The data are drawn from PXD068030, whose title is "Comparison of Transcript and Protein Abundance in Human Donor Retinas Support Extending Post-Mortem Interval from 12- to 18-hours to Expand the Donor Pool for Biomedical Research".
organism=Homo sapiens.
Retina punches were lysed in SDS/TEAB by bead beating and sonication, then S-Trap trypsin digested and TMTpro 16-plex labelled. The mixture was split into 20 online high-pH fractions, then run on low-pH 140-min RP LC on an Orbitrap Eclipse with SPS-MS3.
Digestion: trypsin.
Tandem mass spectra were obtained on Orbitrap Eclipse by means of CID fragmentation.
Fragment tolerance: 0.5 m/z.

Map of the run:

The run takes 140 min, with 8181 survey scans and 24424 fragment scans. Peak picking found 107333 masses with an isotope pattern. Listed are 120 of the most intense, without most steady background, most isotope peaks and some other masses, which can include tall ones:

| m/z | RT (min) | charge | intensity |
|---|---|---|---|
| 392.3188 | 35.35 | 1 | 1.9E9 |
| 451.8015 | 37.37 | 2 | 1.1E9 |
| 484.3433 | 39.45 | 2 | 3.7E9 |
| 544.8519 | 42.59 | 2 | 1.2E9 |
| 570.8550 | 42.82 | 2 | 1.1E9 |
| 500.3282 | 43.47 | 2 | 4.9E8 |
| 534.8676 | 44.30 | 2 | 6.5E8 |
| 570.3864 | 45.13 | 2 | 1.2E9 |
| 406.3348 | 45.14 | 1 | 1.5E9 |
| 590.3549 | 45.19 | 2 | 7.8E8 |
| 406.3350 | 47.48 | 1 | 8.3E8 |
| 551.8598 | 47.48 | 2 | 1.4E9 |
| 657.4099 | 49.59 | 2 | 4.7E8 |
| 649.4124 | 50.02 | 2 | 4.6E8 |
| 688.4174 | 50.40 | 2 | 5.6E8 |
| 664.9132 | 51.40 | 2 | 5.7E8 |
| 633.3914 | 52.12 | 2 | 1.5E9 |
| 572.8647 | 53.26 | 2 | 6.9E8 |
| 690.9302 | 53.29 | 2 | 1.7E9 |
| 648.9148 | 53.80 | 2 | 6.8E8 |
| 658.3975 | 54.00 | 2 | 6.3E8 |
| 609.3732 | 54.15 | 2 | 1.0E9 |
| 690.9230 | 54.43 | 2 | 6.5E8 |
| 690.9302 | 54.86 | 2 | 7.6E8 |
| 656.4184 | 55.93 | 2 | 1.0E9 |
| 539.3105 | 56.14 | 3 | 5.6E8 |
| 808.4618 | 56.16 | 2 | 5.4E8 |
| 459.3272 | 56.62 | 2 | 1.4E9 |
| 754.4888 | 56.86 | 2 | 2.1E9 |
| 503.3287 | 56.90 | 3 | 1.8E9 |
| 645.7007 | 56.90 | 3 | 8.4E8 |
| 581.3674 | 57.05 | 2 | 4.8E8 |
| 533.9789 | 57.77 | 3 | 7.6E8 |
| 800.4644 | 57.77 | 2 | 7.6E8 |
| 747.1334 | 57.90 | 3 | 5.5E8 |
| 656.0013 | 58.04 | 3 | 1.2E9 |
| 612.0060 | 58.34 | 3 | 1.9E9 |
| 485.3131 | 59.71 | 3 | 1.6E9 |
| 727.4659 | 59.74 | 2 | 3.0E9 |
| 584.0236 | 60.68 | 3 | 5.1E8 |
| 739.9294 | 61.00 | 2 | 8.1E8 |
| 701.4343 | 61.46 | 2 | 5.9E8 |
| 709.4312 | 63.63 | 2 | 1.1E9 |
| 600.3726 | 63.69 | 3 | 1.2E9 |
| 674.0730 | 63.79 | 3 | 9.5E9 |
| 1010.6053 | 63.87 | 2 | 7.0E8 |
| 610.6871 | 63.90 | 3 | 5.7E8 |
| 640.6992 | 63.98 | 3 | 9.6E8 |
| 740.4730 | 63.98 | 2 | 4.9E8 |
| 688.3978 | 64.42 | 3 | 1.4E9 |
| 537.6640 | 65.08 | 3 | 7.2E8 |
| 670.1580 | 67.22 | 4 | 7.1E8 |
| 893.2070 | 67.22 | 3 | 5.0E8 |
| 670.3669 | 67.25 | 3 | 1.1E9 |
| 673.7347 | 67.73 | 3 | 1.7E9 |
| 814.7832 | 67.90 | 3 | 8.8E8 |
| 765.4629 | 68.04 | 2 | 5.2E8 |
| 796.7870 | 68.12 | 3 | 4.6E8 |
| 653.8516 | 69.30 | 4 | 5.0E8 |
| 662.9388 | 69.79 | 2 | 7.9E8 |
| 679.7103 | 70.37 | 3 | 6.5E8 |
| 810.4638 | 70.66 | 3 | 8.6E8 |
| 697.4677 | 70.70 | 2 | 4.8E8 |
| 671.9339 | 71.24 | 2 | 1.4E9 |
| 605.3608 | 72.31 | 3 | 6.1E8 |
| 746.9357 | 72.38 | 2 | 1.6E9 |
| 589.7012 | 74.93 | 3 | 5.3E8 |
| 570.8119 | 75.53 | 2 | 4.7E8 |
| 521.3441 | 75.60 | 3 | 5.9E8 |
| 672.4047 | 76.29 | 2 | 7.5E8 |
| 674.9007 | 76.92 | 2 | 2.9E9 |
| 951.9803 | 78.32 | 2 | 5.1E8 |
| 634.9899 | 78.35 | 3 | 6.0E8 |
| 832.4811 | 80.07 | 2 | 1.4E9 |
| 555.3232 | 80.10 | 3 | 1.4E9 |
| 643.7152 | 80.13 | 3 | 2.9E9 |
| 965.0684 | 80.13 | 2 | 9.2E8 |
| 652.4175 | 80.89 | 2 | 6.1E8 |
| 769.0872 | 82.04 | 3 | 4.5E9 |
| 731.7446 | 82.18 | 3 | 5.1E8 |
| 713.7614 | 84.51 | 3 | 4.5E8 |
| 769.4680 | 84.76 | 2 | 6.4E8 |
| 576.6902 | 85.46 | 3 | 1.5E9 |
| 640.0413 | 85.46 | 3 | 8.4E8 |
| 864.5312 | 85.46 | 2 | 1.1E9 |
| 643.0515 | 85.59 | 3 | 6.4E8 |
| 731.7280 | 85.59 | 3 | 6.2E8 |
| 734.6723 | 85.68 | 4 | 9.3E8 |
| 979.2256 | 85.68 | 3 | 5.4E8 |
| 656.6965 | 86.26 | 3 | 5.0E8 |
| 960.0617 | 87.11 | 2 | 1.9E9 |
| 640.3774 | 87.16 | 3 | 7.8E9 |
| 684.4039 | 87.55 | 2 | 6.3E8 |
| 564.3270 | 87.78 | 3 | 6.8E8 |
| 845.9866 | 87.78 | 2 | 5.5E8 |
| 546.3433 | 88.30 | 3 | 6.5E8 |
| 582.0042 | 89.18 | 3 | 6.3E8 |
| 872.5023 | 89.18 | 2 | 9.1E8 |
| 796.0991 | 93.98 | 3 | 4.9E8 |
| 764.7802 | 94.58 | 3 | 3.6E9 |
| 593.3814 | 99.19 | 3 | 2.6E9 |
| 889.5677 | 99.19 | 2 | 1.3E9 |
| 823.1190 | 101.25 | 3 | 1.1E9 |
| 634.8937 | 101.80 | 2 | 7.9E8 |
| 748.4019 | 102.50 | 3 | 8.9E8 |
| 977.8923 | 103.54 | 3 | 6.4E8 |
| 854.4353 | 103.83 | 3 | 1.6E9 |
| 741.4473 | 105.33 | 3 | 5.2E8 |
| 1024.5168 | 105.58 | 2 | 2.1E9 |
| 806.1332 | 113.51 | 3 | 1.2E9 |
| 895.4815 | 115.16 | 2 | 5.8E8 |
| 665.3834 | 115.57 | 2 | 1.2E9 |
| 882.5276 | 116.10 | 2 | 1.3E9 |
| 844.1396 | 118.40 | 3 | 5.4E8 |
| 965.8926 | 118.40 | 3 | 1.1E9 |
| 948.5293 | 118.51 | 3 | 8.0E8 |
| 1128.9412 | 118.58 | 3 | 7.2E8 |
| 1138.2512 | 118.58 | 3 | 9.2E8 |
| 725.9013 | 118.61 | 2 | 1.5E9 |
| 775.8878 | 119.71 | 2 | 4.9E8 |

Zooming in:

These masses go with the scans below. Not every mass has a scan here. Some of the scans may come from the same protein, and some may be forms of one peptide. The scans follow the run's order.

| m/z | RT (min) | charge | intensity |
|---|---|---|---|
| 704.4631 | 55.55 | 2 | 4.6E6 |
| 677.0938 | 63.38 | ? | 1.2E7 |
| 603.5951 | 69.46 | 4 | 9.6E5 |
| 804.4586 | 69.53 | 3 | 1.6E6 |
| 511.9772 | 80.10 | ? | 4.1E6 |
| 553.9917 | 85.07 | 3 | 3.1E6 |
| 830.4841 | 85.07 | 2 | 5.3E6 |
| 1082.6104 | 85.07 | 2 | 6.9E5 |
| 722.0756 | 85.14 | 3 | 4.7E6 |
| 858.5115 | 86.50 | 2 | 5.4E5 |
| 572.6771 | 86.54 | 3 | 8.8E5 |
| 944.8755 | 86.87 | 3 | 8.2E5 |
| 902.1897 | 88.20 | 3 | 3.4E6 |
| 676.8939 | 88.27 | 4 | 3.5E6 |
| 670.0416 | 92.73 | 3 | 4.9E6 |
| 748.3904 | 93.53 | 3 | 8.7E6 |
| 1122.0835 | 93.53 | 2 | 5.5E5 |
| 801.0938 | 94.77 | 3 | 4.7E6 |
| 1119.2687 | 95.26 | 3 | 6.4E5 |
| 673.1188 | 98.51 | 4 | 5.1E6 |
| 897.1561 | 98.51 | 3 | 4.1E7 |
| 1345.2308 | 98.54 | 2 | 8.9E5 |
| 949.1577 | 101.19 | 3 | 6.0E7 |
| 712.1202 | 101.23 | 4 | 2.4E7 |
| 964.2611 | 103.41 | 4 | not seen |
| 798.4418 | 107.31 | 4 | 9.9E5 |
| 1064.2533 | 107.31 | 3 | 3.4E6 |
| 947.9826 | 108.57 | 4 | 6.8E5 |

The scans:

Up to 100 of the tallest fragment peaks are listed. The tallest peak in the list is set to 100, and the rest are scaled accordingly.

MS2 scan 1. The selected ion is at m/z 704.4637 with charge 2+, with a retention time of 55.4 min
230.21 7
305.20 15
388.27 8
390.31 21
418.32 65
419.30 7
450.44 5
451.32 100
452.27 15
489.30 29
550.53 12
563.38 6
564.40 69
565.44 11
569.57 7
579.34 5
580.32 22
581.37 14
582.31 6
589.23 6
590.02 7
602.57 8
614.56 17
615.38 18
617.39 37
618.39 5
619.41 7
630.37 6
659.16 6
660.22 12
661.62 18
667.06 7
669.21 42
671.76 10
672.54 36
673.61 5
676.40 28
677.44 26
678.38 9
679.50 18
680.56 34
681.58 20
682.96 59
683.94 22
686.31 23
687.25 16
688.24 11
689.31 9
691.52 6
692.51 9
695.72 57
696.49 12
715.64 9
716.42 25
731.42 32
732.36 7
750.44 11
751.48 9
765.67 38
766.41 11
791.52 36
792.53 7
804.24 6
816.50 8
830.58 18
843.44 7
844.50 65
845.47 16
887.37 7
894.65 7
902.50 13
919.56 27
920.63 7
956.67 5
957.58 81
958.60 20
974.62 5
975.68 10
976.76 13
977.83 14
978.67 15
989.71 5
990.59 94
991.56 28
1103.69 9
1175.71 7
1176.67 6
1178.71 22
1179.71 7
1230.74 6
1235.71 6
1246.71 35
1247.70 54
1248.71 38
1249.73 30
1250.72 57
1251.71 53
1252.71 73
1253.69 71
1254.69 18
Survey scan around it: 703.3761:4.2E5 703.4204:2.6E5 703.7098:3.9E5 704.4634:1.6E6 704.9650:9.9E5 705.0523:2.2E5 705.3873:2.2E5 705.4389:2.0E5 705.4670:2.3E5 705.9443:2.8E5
Fragment annotation: 451.32 y1 +K[TMTpro]; 564.40 y2 +I; 677.44 y3 +I; 791.52 y4 +N; 919.56 y5 +Q; 990.59 y6 +A; 418.32 b1 +[TMTpro]-I; 489.30 b2 +A; 617.39 b3 +Q; 731.42 b4 +N; 844.50 b5 +I; 957.58 b6 +I; 390.31 a1; 816.50 a5; 695.72 parent-H2O²⁺; 419.30 b1 iso1; 452.27 y1 iso1; 565.44 y2 iso1; 618.39 b3 iso1; 678.38 y3 iso1; 732.36 b4 iso1; 792.53 y4 iso1; 845.47 b5 iso1; 920.63 y5 iso1; 958.60 b6 iso1; 991.56 y6 iso1
Peptide candidates: {"[TMTpro]-IAQNIIK[TMTpro]": "99%"}
Protein: Nuclear receptor ROR-beta (RORB, Q92753)

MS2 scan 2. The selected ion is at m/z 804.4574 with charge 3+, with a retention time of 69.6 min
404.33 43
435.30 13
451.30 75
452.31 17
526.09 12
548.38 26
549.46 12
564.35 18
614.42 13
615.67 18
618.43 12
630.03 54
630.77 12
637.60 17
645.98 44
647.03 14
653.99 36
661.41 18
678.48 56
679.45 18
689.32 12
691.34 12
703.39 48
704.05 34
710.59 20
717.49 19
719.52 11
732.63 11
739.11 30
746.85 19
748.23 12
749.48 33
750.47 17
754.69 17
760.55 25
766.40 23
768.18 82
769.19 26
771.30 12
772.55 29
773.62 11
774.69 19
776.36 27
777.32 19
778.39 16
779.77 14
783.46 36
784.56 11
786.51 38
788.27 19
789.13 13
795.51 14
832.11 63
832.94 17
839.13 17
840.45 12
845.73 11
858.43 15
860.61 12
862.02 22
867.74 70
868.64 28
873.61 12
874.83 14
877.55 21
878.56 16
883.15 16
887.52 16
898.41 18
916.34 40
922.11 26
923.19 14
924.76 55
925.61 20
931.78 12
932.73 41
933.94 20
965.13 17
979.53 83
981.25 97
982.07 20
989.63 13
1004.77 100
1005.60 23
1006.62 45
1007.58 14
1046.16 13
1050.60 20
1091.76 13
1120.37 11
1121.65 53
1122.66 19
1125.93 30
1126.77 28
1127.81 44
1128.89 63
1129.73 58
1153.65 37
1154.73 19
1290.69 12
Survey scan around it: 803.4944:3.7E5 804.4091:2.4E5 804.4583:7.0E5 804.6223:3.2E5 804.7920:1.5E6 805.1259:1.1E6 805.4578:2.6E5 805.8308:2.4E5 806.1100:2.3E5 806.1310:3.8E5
Fragment annotation: 451.30 y1 +K[TMTpro]; 564.35 y2 +I; 678.48 y3 +N; 749.48 y4 +A; 877.55 y5 +Q; 1006.62 y6 +E; 1153.65 y7 +F; 1290.69 y8 +H; 645.98 y8²⁺; 1004.77 y15²⁺; 404.33 b1 +[TMTpro]-V; 887.52 b6; 1050.60 b7 +Y; 1121.65 b8 +A; 630.03 b9²⁺ +H; 703.39 b10²⁺ +F; 768.18 b11²⁺ +E; 832.11 b12²⁺ +Q; 867.74 b13²⁺ +A; 924.76 b14²⁺ +N; 981.25 b15²⁺ +I; 661.41 y3-NH3; 452.31 y1 iso1; 679.45 y3 iso1; 750.47 y4 iso1; 1007.58 y6 iso1; 1122.66 b8 iso1; 1154.73 y7 iso1
Peptide candidates: {"[TMTpro]-VPATTLYAHFEQANIK[TMTpro]": "99%"}
Protein: Nucleoporin p54 (NUP54, Q7Z3B4)

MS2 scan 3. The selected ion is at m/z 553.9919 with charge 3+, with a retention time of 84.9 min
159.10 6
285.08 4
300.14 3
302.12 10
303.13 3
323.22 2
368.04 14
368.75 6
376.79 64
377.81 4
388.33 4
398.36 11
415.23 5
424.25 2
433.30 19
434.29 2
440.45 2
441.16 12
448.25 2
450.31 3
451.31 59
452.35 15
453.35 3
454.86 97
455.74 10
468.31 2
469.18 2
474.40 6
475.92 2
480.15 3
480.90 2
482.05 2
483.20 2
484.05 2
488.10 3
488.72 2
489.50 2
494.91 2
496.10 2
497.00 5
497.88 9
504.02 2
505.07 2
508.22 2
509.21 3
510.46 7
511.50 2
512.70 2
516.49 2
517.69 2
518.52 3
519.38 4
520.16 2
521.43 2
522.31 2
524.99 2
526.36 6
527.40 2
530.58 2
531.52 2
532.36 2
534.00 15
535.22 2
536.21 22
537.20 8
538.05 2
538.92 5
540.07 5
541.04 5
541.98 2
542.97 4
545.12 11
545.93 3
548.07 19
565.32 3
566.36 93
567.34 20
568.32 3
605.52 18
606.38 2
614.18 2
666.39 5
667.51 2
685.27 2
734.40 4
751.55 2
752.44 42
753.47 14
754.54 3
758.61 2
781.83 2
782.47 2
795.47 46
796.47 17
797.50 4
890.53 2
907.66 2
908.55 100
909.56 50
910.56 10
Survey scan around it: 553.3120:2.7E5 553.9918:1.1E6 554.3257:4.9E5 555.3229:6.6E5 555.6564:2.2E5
Fragment annotation: 451.31 y1 +K[TMTpro]; 566.36 y2 +D; 752.44 y3 +W; 376.79 y3²⁺; 497.88 y5²⁺ +EI; 666.39 b3 +[TMTpro]-FTL; 795.47 b4 +E; 398.36 b4²⁺; 908.55 b5 +I; 454.86 b5²⁺; 605.52 b7²⁺ +WD; 734.40 y3-H2O; 433.30 y4²⁺ or y1-H2O; 159.10 immonium W; 567.34 y2 iso1; 667.51 b3 iso1; 753.47 y3 iso1; 796.47 b4 iso1; 909.56 b5 iso1
Peptide candidates: {"[TMTpro]-FTLEIWDK[TMTpro]": "99%"}
Protein: Brefeldin A-inhibited guanine nucleotide-exchange protein 1 (ARFGEF1, Q9Y6D6)

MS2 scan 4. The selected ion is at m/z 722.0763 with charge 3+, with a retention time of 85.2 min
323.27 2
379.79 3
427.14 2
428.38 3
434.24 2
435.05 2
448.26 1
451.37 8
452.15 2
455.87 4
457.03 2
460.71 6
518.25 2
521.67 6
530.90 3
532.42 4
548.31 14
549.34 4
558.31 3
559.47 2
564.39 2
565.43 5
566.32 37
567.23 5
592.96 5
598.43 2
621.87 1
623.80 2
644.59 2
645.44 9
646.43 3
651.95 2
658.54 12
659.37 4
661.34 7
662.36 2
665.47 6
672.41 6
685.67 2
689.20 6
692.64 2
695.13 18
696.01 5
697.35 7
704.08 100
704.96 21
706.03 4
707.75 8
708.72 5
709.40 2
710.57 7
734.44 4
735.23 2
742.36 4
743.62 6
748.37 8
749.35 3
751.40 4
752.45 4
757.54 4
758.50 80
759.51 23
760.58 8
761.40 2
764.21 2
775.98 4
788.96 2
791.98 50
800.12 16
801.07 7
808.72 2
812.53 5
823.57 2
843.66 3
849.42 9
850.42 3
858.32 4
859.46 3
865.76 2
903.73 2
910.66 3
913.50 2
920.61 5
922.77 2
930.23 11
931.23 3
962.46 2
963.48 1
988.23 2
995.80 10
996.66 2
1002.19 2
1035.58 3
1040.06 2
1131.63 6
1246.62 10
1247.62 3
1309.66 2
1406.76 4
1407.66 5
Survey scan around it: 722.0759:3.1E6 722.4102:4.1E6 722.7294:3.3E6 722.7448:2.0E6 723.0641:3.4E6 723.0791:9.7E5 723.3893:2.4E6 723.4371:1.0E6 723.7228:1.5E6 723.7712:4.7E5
Fragment annotation: 548.31 y4; 661.34 y5 +I; 748.37 y6 +S; 849.42 y7 +T; 962.46 y8 +L; 1309.66 y11 +PSY; 1406.76 y12 +P; 704.08 y12²⁺; 532.42 b2 +[TMTpro]-NL; 645.44 b3 +I; 758.50 b4 +I; 658.54 b9²⁺; 930.23 b14²⁺; 995.80 b15²⁺ +M; 695.13 y12-H2O²⁺; 800.12 b12-H2O²⁺; 549.34 y4 iso1; 646.43 b3 iso1; 662.36 y5 iso1; 749.35 y6 iso1; 759.51 b4 iso1; 850.42 y7 iso1
Peptide candidates: {"[TMTpro]-NLIIPPSYLTSINQMR": "99%"}
Protein: Diacylglycerol kinase epsilon (DGKE, P52429)

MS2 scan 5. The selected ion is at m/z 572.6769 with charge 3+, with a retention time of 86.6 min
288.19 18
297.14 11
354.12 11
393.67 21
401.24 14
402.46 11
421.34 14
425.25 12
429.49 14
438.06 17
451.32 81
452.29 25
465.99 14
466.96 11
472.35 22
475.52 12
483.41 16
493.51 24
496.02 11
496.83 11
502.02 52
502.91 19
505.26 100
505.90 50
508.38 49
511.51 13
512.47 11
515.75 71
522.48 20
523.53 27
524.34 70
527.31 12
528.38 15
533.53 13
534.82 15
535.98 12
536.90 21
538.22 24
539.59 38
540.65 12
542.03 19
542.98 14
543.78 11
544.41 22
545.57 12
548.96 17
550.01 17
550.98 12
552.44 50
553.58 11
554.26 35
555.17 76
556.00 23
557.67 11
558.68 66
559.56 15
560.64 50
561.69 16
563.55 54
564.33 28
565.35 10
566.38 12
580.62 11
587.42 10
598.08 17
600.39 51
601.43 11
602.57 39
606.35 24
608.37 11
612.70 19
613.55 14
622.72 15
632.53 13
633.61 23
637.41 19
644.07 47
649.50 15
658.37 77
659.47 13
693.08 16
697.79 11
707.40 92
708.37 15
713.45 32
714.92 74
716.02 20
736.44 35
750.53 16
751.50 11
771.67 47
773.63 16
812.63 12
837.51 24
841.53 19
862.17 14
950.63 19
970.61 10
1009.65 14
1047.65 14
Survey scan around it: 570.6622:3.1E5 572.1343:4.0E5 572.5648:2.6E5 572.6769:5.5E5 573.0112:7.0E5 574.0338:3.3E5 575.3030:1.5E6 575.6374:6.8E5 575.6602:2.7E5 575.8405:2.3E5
Fragment annotation: 288.19 y2 +LR; 401.24 y3 +L; 472.35 y4 +A; 600.39 y5 +Q; 713.45 y6 +I; 841.53 y7 +Q; 421.34 y7²⁺; 1009.65 y9 +PA; 505.26 y9²⁺; 606.35 b3 +[TMTpro]-LGM; 707.40 b4 +T; 558.68 b8²⁺; 658.37 b10²⁺ +QA; 714.92 b11²⁺ +L; 771.67 b12²⁺ +L; 601.43 y5 iso1; 708.37 b4 iso1
Peptide candidates: {"[TMTpro]-LGMTPAQIQALLR": "90%"}
Protein: Protein EOLA1 (EOLA1, Q8TE69) (or a close relative)

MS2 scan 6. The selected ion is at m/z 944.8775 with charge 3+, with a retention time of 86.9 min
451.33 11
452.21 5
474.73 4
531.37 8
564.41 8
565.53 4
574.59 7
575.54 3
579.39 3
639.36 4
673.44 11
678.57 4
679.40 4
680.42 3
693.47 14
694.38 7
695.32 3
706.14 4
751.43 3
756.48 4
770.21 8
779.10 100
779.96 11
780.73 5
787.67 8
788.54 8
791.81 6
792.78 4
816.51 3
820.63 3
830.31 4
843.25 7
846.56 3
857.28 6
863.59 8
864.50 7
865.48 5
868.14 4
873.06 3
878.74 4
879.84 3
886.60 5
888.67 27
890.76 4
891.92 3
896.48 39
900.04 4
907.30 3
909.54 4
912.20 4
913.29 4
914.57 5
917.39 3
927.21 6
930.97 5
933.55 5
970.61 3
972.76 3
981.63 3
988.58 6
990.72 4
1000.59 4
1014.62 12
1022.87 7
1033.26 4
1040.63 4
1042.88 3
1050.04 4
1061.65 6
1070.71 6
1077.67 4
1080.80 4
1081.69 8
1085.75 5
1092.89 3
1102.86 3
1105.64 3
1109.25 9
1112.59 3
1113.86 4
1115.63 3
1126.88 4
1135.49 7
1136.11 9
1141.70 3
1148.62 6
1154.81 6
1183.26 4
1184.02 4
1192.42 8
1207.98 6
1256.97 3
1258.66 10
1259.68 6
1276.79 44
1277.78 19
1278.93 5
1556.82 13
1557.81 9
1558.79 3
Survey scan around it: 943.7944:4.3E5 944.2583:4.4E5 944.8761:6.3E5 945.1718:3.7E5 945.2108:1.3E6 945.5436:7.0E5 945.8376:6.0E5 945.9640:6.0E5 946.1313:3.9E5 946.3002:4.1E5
Fragment annotation: 579.39 y2 +K[TMTpro]Q; 693.47 y3 +N; 863.59 y5 +GI; 1105.64 y7 +EL; 1556.82 y11; 779.10 y11²⁺; 886.60 y13²⁺ +SQ; 673.44 b4; 820.63 b5 +F; 1061.65 b7 +QI; 531.37 b7²⁺; 1276.79 b9 +SQ; 846.56 y5-NH3; 770.21 y11-H2O²⁺; 694.38 y3 iso1; 1277.78 b9 iso1; 1557.81 y11 iso1
Peptide candidates: {"[TMTpro]-IGVVFQISQPPEQELGINK[TMTpro]Q": "99%"}
Protein: Brefeldin A-inhibited guanine nucleotide-exchange protein 1 (ARFGEF1, Q9Y6D6)

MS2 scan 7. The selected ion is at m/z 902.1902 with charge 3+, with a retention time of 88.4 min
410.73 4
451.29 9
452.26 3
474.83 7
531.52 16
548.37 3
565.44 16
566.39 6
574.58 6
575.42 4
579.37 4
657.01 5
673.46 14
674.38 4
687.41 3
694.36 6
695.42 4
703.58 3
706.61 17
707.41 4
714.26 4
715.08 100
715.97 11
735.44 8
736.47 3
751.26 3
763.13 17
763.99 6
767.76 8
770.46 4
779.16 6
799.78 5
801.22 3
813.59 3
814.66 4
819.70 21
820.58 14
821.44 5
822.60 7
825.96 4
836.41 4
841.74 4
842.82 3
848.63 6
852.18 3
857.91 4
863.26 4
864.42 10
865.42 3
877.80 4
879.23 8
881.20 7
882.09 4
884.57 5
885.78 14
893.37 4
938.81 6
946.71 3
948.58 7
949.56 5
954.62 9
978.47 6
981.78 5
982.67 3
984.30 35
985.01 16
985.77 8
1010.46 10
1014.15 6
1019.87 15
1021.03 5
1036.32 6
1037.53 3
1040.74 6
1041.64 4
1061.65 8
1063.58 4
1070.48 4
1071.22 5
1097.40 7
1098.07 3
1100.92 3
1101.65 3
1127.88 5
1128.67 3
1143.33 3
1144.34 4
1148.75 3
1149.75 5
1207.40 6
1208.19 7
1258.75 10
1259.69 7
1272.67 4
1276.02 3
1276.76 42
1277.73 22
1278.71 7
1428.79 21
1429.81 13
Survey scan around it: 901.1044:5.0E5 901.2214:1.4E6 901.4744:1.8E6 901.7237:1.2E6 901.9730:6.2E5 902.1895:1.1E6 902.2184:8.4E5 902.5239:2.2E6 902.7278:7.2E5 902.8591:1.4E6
Relative to scan 6, this peptide measures about 128.06 Da lighter. The peaks in common include scan 6's b4, b7, b7²⁺ and b9. Shifted by that mass, divided by the ion's charge: that scan's y2 to 451.29 (y1 here), y3 to 565.44 (y2 here), y5 to 735.44 (y4 here), y11 to 1428.79 (y10 here), y11²⁺ to 715.08 (y10²⁺ here).
Fragment annotation: 451.29 y1 +K[TMTpro]; 565.44 y2 +N; 735.44 y4 +GI; 848.63 y5 +L; 1428.79 y10; 715.08 y10²⁺; 822.60 y12²⁺ +SQ; 673.46 b4; 948.58 b6 +FQ; 1061.65 b7 +I; 531.52 b7²⁺; 1148.75 b8 +S; 1276.76 b9 +Q; 864.42 b13²⁺; 548.37 y2-NH3; 1258.75 b9-H2O; 452.26 y1 iso1; 566.39 y2 iso1; 674.38 b4 iso1; 736.47 y4 iso1; 949.56 b6 iso1; 1277.73 b9 iso1; 1429.81 y10 iso1
Peptide candidates: {"[TMTpro]-IGVVFQISQPPEQELGINK[TMTpro]": "99%"}
Protein: Brefeldin A-inhibited guanine nucleotide-exchange protein 1 (ARFGEF1, Q9Y6D6)

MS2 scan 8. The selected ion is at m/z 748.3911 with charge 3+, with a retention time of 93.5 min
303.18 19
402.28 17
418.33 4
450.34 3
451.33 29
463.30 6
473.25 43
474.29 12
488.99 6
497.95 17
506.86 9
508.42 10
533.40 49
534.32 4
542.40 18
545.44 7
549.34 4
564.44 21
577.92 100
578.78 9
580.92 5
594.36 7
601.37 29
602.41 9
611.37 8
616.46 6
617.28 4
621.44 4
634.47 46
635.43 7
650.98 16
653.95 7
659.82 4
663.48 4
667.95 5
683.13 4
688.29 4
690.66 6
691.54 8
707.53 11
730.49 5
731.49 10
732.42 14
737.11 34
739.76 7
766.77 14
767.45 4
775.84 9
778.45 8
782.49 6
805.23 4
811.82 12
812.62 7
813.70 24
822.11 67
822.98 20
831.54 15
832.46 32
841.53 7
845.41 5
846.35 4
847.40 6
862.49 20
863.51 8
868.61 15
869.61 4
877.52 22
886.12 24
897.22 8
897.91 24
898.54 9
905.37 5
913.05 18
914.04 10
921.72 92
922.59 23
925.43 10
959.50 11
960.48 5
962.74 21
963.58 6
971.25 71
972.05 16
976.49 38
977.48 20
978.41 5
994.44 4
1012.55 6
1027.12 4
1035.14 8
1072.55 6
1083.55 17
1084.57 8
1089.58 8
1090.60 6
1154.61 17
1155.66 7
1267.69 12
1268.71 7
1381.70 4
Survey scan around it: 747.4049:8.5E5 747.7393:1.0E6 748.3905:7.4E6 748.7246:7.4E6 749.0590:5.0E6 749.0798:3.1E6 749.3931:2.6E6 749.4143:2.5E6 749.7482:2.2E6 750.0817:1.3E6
Fragment annotation: 303.18 y2 +QR; 402.28 y3 +V; 473.25 y4 +A; 601.37 y5 +Q; 862.49 y7 +NF; 976.49 y8 +N; 488.99 y8²⁺; 1089.58 y9 +L; 545.44 y9²⁺; 580.92 y10²⁺ +A; 616.46 y11²⁺ +A; 659.82 y12²⁺ +S; 418.33 b1 +[TMTpro]-L; 549.34 b2 +M; 663.48 b3 +N; 778.45 b4 +D; 925.43 b5 +F; 1012.55 b6 +S; 1083.55 b7 +A; 1154.61 b8 +A; 577.92 b8²⁺; 1267.69 b9 +L; 634.47 b9²⁺; 1381.70 b10 +N; 691.54 b10²⁺; 822.11 b12²⁺ +NF; 886.12 b13²⁺ +Q; 921.72 b14²⁺ +A; 971.25 b15²⁺ +V; 1035.14 b16²⁺ +Q; 730.49 y6-H2O; 845.41 y7-NH3; 959.50 y8-NH3; 1072.55 y9-NH3; 650.98 y12-H2O²⁺; 474.29 y4 iso1; 602.41 y5 iso1; 863.51 y7 iso1; 960.48 y8-NH3 iso1; 977.48 y8 iso1; 1084.57 b7 iso1; 1090.60 y9 iso1; 1155.66 b8 iso1; 1268.71 b9 iso1
Peptide candidates: {"[TMTpro]-LMNDFSAALNNFQAVQR": "99%"}
Protein: Syntaxin-12 (STX12, Q86Y82)

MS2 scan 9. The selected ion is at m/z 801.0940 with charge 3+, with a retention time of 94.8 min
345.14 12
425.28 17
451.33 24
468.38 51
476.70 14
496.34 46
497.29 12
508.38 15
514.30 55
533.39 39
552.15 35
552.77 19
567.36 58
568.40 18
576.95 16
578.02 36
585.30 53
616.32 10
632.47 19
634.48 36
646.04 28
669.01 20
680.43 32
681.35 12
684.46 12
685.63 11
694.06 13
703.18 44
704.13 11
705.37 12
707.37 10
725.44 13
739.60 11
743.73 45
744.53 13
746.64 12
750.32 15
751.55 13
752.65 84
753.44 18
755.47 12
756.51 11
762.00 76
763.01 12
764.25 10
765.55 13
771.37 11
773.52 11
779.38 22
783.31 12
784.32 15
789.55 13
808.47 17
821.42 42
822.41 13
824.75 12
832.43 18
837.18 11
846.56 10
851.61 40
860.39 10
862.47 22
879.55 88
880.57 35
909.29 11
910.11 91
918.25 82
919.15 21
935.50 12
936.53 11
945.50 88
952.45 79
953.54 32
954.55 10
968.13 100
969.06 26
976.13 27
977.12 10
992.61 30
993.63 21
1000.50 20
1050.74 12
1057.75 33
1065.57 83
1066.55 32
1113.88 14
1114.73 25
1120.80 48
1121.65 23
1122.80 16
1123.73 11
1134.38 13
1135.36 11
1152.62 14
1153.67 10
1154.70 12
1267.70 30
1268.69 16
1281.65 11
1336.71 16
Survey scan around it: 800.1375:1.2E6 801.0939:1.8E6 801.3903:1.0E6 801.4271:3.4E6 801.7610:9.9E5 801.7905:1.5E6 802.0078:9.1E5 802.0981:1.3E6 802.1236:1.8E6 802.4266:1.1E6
Fragment annotation: 425.28 y3 +HLR; 496.34 y4 +A; 567.36 y5 +A; 680.43 y6 +L; 808.47 y7 +Q; 879.55 y8 +A; 992.61 y9 +I; 1120.80 y10 +Q; 1336.71 y12 +SE; 669.01 y12²⁺; 725.44 y13²⁺ +I; 707.37 b3 +[TMTpro]-ELC[Carbamidomethyl]; 821.42 b5 +GG; 952.45 b6 +M; 1065.57 b7 +I; 1152.62 b8 +S; 1281.65 b9 +E; 705.37 b10²⁺ +Q; 762.00 b11²⁺ +I; 918.25 b14²⁺ +AQL; 1057.75 b17²⁺ +AAH; 862.47 y8-NH3; 632.47 b9-H2O²⁺; 497.29 y4 iso1; 568.40 y5 iso1; 681.35 y6 iso1; 822.41 b5 iso1; 880.57 y8 iso1; 993.63 y9 iso1; 1066.55 b7 iso1; 1121.65 y10 iso1; 1153.67 b8 iso1
Peptide candidates: {"[TMTpro]-ELC[Carbamidomethyl]GGMISEQIAQLAAHLR": "99%"}
Protein: Collagen alpha-3(IX) chain (COL9A3, Q14050)

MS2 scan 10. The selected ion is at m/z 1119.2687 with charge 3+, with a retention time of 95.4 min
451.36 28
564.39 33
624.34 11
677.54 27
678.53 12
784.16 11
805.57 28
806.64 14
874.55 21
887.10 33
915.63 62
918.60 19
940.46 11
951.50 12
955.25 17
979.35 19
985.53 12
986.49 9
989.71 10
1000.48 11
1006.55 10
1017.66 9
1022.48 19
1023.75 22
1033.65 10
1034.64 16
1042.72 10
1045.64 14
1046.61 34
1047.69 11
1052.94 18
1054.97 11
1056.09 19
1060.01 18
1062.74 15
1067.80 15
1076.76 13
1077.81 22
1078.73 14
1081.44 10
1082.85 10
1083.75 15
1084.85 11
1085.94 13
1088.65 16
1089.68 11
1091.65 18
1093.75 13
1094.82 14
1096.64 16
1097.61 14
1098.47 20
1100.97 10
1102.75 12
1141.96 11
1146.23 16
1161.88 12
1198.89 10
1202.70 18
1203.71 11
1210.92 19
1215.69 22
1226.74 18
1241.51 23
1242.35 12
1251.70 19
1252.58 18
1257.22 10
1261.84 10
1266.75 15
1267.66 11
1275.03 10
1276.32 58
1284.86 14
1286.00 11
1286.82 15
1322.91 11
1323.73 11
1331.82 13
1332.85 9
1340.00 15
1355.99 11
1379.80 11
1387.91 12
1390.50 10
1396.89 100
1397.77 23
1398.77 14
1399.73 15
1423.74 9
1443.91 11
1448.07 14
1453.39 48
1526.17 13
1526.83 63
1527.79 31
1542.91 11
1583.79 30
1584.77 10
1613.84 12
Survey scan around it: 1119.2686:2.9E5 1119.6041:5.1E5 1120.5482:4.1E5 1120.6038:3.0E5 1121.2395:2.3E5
Fragment annotation: 451.36 y1 +K[TMTpro]; 564.39 y2 +I; 677.54 y3 +I; 805.57 y4 +Q; 918.60 y5 +L; 1046.61 y6 +Q; 1202.70 y8 +GV; 1331.82 y9 +E; 887.10 y13²⁺; 915.63 y14²⁺ +G; 1161.88 y18²⁺; 874.55 b5; 1034.64 b6 +C[Carbamidomethyl]; 1091.65 b7 +G; 1251.70 b8 +C[Carbamidomethyl]; 1526.83 b10 +FQ; 1583.79 b11 +G; 1077.81 b16²⁺; 1276.32 b20²⁺; 1396.89 b22²⁺ +QI; 1453.39 b23²⁺ +I; 678.53 y3 iso1; 806.64 y4 iso1; 1047.69 y6 iso1; 1203.71 y8 iso1; 1252.58 b8 iso1; 1332.85 y9 iso1; 1527.79 b10 iso1; 1584.77 b11 iso1
Peptide candidates: {"[TMTpro]-IIETIC[Carbamidomethyl]GC[Carbamidomethyl]FQGPQTDEGVQLQIIK[TMTpro]": "99%"}
Protein: Brefeldin A-inhibited guanine nucleotide-exchange protein 1 (ARFGEF1, Q9Y6D6)

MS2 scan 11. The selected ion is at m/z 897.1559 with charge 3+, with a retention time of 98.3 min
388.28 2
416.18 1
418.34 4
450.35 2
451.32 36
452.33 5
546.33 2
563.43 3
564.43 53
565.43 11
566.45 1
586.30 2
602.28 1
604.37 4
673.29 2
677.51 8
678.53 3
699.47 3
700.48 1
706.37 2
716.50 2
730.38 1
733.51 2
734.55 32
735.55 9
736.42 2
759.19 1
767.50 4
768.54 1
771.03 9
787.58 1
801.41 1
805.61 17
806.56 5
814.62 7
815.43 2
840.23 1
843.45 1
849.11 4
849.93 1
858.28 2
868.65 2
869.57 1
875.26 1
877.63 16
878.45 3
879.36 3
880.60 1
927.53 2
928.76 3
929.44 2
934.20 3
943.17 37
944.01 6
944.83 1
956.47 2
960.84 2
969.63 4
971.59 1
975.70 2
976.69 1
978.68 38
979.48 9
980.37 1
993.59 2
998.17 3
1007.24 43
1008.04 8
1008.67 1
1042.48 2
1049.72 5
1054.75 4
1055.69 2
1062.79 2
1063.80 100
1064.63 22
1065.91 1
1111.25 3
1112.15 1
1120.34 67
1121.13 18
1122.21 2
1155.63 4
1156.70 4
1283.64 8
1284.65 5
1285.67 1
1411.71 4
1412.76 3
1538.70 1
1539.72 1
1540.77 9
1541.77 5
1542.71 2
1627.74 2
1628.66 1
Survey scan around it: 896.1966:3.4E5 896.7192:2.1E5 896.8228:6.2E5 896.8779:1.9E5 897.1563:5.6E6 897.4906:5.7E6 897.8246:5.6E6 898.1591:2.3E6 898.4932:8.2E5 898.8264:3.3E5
Fragment annotation: 451.32 y1 +K[TMTpro]; 564.43 y2 +L; 677.51 y3 +I; 734.55 y4 +G; 805.61 y5 +A; 418.34 b1 +[TMTpro]-L; 604.37 b2 +W; 767.50 b3 +Y; 1155.63 b6 +C[Carbamidomethyl]DL; 1283.64 b7 +Q; 1411.71 b8 +Q; 1540.77 b9 +E; 771.03 b9²⁺; 814.62 b10²⁺ +S; 943.17 b13²⁺ +SGI; 978.68 b14²⁺ +A; 1007.24 b15²⁺ +G; 1063.80 b16²⁺ +I; 1120.34 b17²⁺ +L; 546.33 y2-H2O; 716.50 y4-H2O; 586.30 b2-H2O; 849.11 b11-H2O²⁺; 877.63 b12-H2O²⁺; 969.63 b14-H2O²⁺; 998.17 b15-H2O²⁺; 1111.25 b17-H2O²⁺; 452.33 y1 iso1; 565.43 y2 iso1; 678.53 y3 iso1; 735.55 y4 iso1; 768.54 b3 iso1; 806.56 y5 iso1; 1156.70 b6 iso1; 1284.65 b7 iso1; 1412.76 b8 iso1; 1541.77 b9 iso1
Peptide candidates: {"[TMTpro]-LWYC[Carbamidomethyl]DLQQESSGIAGILK[TMTpro]": "99%"}
Protein: Prolyl endopeptidase (PREP, P48147)

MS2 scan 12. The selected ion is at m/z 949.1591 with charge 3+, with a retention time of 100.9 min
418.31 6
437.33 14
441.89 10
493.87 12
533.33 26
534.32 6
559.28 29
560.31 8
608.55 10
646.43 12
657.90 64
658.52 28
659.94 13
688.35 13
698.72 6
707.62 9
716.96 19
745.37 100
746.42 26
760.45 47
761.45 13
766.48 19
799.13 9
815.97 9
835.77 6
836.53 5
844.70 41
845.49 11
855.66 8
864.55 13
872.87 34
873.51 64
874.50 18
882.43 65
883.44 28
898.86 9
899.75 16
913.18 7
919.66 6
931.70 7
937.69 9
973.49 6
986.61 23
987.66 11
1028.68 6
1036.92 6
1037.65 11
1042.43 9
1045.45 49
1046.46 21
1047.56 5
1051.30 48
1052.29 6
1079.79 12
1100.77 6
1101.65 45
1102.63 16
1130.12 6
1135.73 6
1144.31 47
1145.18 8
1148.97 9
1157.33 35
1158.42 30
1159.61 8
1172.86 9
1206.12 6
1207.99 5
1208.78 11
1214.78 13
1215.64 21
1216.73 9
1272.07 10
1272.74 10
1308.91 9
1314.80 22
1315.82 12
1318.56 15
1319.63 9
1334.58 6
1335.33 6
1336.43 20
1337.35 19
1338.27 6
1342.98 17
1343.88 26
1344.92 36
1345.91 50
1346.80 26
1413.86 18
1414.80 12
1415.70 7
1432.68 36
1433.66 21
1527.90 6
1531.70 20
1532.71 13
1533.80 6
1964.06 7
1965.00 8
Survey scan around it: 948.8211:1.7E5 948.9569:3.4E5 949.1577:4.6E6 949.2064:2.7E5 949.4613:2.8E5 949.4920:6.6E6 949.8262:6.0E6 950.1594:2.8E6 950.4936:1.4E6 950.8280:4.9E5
Fragment annotation: 559.28 y5; 688.35 y6 +E; 745.37 y7 +G; 882.43 y8 +H; 441.89 y8²⁺; 1045.45 y9 +Y; 1318.56 y11 +C[Carbamidomethyl]L; 659.94 y11²⁺; 1432.68 y12 +N; 716.96 y12²⁺; 1531.70 y13 +V; 766.48 y13²⁺; 815.97 y14²⁺ +V; 872.87 y15²⁺ +N; 1100.77 y19²⁺; 1157.33 y20²⁺ +I; 1214.78 y21²⁺ +D; 418.31 b1 +[TMTpro]-L; 533.33 b2 +D; 646.43 b3 +I; 760.45 b4 +N; 873.51 b5 +L; 986.61 b6 +L; 1101.65 b7 +D; 1215.64 b8 +N; 1314.80 b9 +V; 657.90 b9²⁺; 1413.86 b10 +V; 1527.90 b11 +N; 844.70 b12²⁺ +C[Carbamidomethyl]; 1964.06 b14 +LY; 1051.30 b15²⁺ +H; 1079.79 b16²⁺ +G; 1144.31 b17²⁺ +E; 1172.86 b18²⁺ +G; 1207.99 b19²⁺ +A; 1272.07 b20²⁺ +Q; 1336.43 b21²⁺ +Q; 855.66 b5-H2O; 973.49 b14-H2O²⁺; 534.32 b2 iso1; 560.31 y5 iso1; 746.42 y7 iso1; 761.45 b4 iso1; 874.50 b5 iso1; 883.44 y8 iso1; 987.66 b6 iso1; 1046.46 y9 iso1; 1102.63 b7 iso1; 1216.73 b8 iso1; 1315.82 b9 iso1; 1319.63 y11 iso1; 1414.80 b10 iso1; 1433.66 y12 iso1; 1532.71 y13 iso1; 1965.00 b14 iso1
Peptide candidates: {"[TMTpro]-LDINLLDNVVNC[Carbamidomethyl]LYHGEGAQQR": "99%"}
Protein: Exportin-1 (XPO1, O14980)

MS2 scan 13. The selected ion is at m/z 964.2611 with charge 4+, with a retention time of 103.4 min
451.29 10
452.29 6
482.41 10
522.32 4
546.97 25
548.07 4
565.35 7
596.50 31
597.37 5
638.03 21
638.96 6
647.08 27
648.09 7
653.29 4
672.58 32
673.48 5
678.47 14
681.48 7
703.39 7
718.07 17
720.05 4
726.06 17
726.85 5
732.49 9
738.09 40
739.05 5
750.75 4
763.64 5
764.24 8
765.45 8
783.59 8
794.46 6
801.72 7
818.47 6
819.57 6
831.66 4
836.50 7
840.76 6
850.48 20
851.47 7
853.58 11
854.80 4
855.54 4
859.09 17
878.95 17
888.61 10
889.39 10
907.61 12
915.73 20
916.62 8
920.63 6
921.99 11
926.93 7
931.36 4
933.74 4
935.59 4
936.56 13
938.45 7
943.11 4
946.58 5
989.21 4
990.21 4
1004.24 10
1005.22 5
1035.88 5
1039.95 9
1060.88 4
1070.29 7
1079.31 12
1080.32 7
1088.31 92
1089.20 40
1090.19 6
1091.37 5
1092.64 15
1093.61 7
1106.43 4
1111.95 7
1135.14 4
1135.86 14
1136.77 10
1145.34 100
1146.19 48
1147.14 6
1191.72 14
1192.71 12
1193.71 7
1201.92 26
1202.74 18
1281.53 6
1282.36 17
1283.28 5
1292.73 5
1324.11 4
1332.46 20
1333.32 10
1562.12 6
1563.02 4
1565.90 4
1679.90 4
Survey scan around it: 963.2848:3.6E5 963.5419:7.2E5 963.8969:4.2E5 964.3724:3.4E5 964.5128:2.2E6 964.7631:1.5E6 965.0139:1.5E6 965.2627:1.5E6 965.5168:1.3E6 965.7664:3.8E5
Fragment annotation: 451.29 y1 +K[TMTpro]; 522.32 y2 +A; 732.49 y4 +PL; 859.09 y12²⁺; 989.21 y14²⁺ +FI; 1039.95 y15²⁺ +T; 1088.31 y16²⁺ +P; 726.06 y16³⁺; 1145.34 y17²⁺ +N; 1201.92 y18²⁺ +I; 1332.46 y20²⁺ +TC[Carbamidomethyl]; 888.61 y20³⁺; 703.39 b4; 850.48 b5 +F; 482.41 b6²⁺ +L; 1092.64 b7 +E; 546.97 b7²⁺; 1191.72 b8 +V; 596.50 b8²⁺; 1292.73 b9 +T; 647.08 b9²⁺; 1565.90 b11 +C[Carbamidomethyl]I; 783.59 b11²⁺; 1679.90 b12 +N; 1004.24 b15-H2O²⁺; 915.73 y13²⁺ or y21-H2O³⁺; 851.47 b5 iso1; 1093.61 b7 iso1; 1192.71 b8 iso1
Peptide candidates: {"[TMTpro]-LVGEFLEVTC[Carbamidomethyl]INPTFIC[Carbamidomethyl]DHPQIM[Oxidation]SPLAK[TMTpro]": "99%"}
Protein: Lysine--tRNA ligase (KARS1, Q15046)

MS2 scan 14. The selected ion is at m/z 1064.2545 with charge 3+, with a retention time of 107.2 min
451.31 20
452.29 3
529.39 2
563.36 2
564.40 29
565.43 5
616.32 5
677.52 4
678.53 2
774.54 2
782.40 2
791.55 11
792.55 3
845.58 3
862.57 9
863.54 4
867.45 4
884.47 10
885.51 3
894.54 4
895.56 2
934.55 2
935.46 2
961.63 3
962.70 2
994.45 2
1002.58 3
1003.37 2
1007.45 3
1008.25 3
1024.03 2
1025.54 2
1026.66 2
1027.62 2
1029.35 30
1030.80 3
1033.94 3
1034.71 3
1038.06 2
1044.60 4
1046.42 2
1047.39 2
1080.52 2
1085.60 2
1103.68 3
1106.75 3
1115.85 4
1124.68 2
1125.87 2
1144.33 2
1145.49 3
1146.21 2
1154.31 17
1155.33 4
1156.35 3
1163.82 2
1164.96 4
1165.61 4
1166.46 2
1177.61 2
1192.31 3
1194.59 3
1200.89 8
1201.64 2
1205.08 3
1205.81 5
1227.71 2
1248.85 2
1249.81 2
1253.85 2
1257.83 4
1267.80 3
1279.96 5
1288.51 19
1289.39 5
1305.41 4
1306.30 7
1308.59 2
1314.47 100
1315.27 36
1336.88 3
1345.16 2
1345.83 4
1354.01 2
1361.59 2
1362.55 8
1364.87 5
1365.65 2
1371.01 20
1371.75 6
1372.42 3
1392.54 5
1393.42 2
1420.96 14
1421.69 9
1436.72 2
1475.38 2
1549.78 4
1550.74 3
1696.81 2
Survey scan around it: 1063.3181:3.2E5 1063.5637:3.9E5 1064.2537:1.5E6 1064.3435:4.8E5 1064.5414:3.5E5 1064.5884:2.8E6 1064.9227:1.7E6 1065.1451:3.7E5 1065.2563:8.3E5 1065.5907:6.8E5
Fragment annotation: 451.31 y1 +K[TMTpro]; 564.40 y2 +L; 677.52 y3 +L; 791.55 y4 +N; 862.57 y5 +A; 961.63 y6 +V; 1124.68 y7 +Y; 1154.31 y17²⁺; 1288.51 y20²⁺ +PGN; 1345.16 y21²⁺ +N; 616.32 b6; 884.47 b9 +PGN; 1194.59 b12 +PVN; 1436.72 b14 +NQ; 1549.78 b15 +I; 1696.81 b16 +F; 1257.83 b23²⁺; 1314.47 b24²⁺ +L; 1371.01 b25²⁺ +L; 845.58 y5-NH3; 867.45 b9-NH3; 1177.61 b12-NH3; 452.29 y1 iso1; 565.43 y2 iso1; 678.53 y3 iso1; 792.55 y4 iso1; 863.54 y5 iso1; 885.51 b9 iso1; 1125.87 y7 iso1; 1550.74 b15 iso1
Peptide candidates: {"ISTSLNPGNPVNNQIFLQEYVANLLK[TMTpro]": "99%"}
Protein: Exportin-1 (XPO1, O14980)

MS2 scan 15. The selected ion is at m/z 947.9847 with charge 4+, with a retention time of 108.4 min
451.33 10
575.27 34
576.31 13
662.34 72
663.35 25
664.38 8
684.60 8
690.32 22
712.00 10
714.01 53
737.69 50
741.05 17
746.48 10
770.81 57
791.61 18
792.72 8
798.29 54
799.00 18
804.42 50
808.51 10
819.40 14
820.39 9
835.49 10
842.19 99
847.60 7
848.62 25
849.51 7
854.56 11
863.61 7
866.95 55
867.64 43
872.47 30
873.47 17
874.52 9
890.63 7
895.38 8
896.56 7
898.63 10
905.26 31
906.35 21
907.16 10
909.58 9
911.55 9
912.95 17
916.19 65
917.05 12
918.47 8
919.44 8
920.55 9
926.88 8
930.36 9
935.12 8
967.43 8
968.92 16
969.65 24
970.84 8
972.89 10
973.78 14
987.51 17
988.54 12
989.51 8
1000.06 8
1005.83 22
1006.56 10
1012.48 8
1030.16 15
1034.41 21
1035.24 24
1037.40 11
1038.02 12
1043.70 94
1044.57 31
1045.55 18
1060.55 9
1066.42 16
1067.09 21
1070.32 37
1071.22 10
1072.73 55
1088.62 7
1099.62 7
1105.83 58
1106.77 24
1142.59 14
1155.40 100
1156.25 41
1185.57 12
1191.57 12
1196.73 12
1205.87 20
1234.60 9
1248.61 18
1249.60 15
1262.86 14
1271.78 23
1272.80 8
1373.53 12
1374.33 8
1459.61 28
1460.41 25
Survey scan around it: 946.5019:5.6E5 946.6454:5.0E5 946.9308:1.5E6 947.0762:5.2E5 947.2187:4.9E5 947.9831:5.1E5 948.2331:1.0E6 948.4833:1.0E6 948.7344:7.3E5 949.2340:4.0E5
Fragment annotation: 575.27 y5; 662.34 y6 +S; 872.47 y8 +PL; 987.51 y9 +D; 1191.57 y11 +FG; 1248.61 y12 +G; 684.60 b9²⁺; 741.05 b10²⁺ +L; 791.61 b11²⁺ +T; 848.62 b12²⁺ +N; 905.26 b13²⁺ +L; 1070.32 b16²⁺ +QMA; 1105.83 b17²⁺ +A; 1155.40 b18²⁺ +V; 1205.87 b19²⁺ +T; 1373.53 b22²⁺ +MGF; 1459.61 b24²⁺ +GD; 576.31 y5 iso1; 663.35 y6 iso1; 873.47 y8 iso1; 988.54 y9 iso1; 1249.60 y12 iso1
Peptide candidates: {"[TMTpro]-QTIAHQQQQLTNLQMAAVTMGFGDPLSPLQSM": "99%"}
Protein: Poly(U)-binding-splicing factor PUF60 (PUF60, Q9UHX1)

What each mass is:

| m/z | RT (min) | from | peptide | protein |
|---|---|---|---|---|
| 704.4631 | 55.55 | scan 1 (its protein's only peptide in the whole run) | [TMTpro]-IAQNIIK[TMTpro] | RORB (rests on one peptide) |
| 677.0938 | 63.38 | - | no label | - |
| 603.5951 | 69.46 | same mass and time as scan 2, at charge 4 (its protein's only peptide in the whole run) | [TMTpro]-VPATTLYAHFEQANIK[TMTpro] | NUP54 (rests on one peptide) |
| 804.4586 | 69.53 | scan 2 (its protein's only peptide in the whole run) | [TMTpro]-VPATTLYAHFEQANIK[TMTpro] | NUP54 (rests on one peptide) |
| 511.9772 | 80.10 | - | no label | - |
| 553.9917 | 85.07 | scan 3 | [TMTpro]-FTLEIWDK[TMTpro] | ARFGEF1 |
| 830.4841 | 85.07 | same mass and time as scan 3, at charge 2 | [TMTpro]-FTLEIWDK[TMTpro] | ARFGEF1 |
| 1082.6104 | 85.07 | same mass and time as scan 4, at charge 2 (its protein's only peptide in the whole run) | [TMTpro]-NLIIPPSYLTSINQMR | DGKE (rests on one peptide) |
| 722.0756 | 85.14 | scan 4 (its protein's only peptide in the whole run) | [TMTpro]-NLIIPPSYLTSINQMR | DGKE (rests on one peptide) |
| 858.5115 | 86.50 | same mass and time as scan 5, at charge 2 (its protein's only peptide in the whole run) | [TMTpro]-LGMTPAQIQALLR | EOLA1 (or a close relative) (rests on one peptide) |
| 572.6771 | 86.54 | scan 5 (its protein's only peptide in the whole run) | [TMTpro]-LGMTPAQIQALLR | EOLA1 (or a close relative) (rests on one peptide) |
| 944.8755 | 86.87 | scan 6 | [TMTpro]-IGVVFQISQPPEQELGINK[TMTpro]Q | ARFGEF1 |
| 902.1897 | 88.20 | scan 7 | [TMTpro]-IGVVFQISQPPEQELGINK[TMTpro] | ARFGEF1 |
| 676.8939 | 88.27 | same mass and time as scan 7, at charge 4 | [TMTpro]-IGVVFQISQPPEQELGINK[TMTpro] | ARFGEF1 |
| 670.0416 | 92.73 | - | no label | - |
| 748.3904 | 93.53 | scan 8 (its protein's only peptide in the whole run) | [TMTpro]-LMNDFSAALNNFQAVQR | STX12 (rests on one peptide) |
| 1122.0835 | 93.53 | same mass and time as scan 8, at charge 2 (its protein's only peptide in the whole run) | [TMTpro]-LMNDFSAALNNFQAVQR | STX12 (rests on one peptide) |
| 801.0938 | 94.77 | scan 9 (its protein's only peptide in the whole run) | [TMTpro]-ELC[Carbamidomethyl]GGMISEQIAQLAAHLR | COL9A3 (rests on one peptide) |
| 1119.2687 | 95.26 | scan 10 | [TMTpro]-IIETIC[Carbamidomethyl]GC[Carbamidomethyl]FQGPQTDEGVQLQIIK[TMTpro] | ARFGEF1 |
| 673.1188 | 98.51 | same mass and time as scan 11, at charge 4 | [TMTpro]-LWYC[Carbamidomethyl]DLQQESSGIAGILK[TMTpro] | PREP |
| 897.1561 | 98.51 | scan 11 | [TMTpro]-LWYC[Carbamidomethyl]DLQQESSGIAGILK[TMTpro] | PREP |
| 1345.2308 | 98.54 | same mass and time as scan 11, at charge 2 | [TMTpro]-LWYC[Carbamidomethyl]DLQQESSGIAGILK[TMTpro] | PREP |
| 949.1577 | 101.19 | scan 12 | [TMTpro]-LDINLLDNVVNC[Carbamidomethyl]LYHGEGAQQR | XPO1 |
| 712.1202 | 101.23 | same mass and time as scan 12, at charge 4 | [TMTpro]-LDINLLDNVVNC[Carbamidomethyl]LYHGEGAQQR | XPO1 |
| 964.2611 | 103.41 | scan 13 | [TMTpro]-LVGEFLEVTC[Carbamidomethyl]INPTFIC[Carbamidomethyl]DHPQIM[Oxidation]SPLAK[TMTpro] | KARS1 |
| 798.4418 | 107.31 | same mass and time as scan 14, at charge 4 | ISTSLNPGNPVNNQIFLQEYVANLLK[TMTpro] | XPO1 |
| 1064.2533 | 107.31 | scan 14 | ISTSLNPGNPVNNQIFLQEYVANLLK[TMTpro] | XPO1 |
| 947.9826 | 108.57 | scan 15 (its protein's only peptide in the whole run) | [TMTpro]-QTIAHQQQQLTNLQMAAVTMGFGDPLSPLQSM | PUF60 (rests on one peptide) |

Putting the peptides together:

- Scans 3, 6, 7 and 10: 4 peptides of Brefeldin A-inhibited guanine nucleotide-exchange protein 1 (ARFGEF1, Q9Y6D6). These scans cover residues 130-153, 1515-1522 and 1830-1849 of its 1849 residues.
- Scans 12 and 14: 2 peptides of Exportin-1 (XPO1, O14980). These scans cover residues 23-44 and 958-983 of its 1071 residues.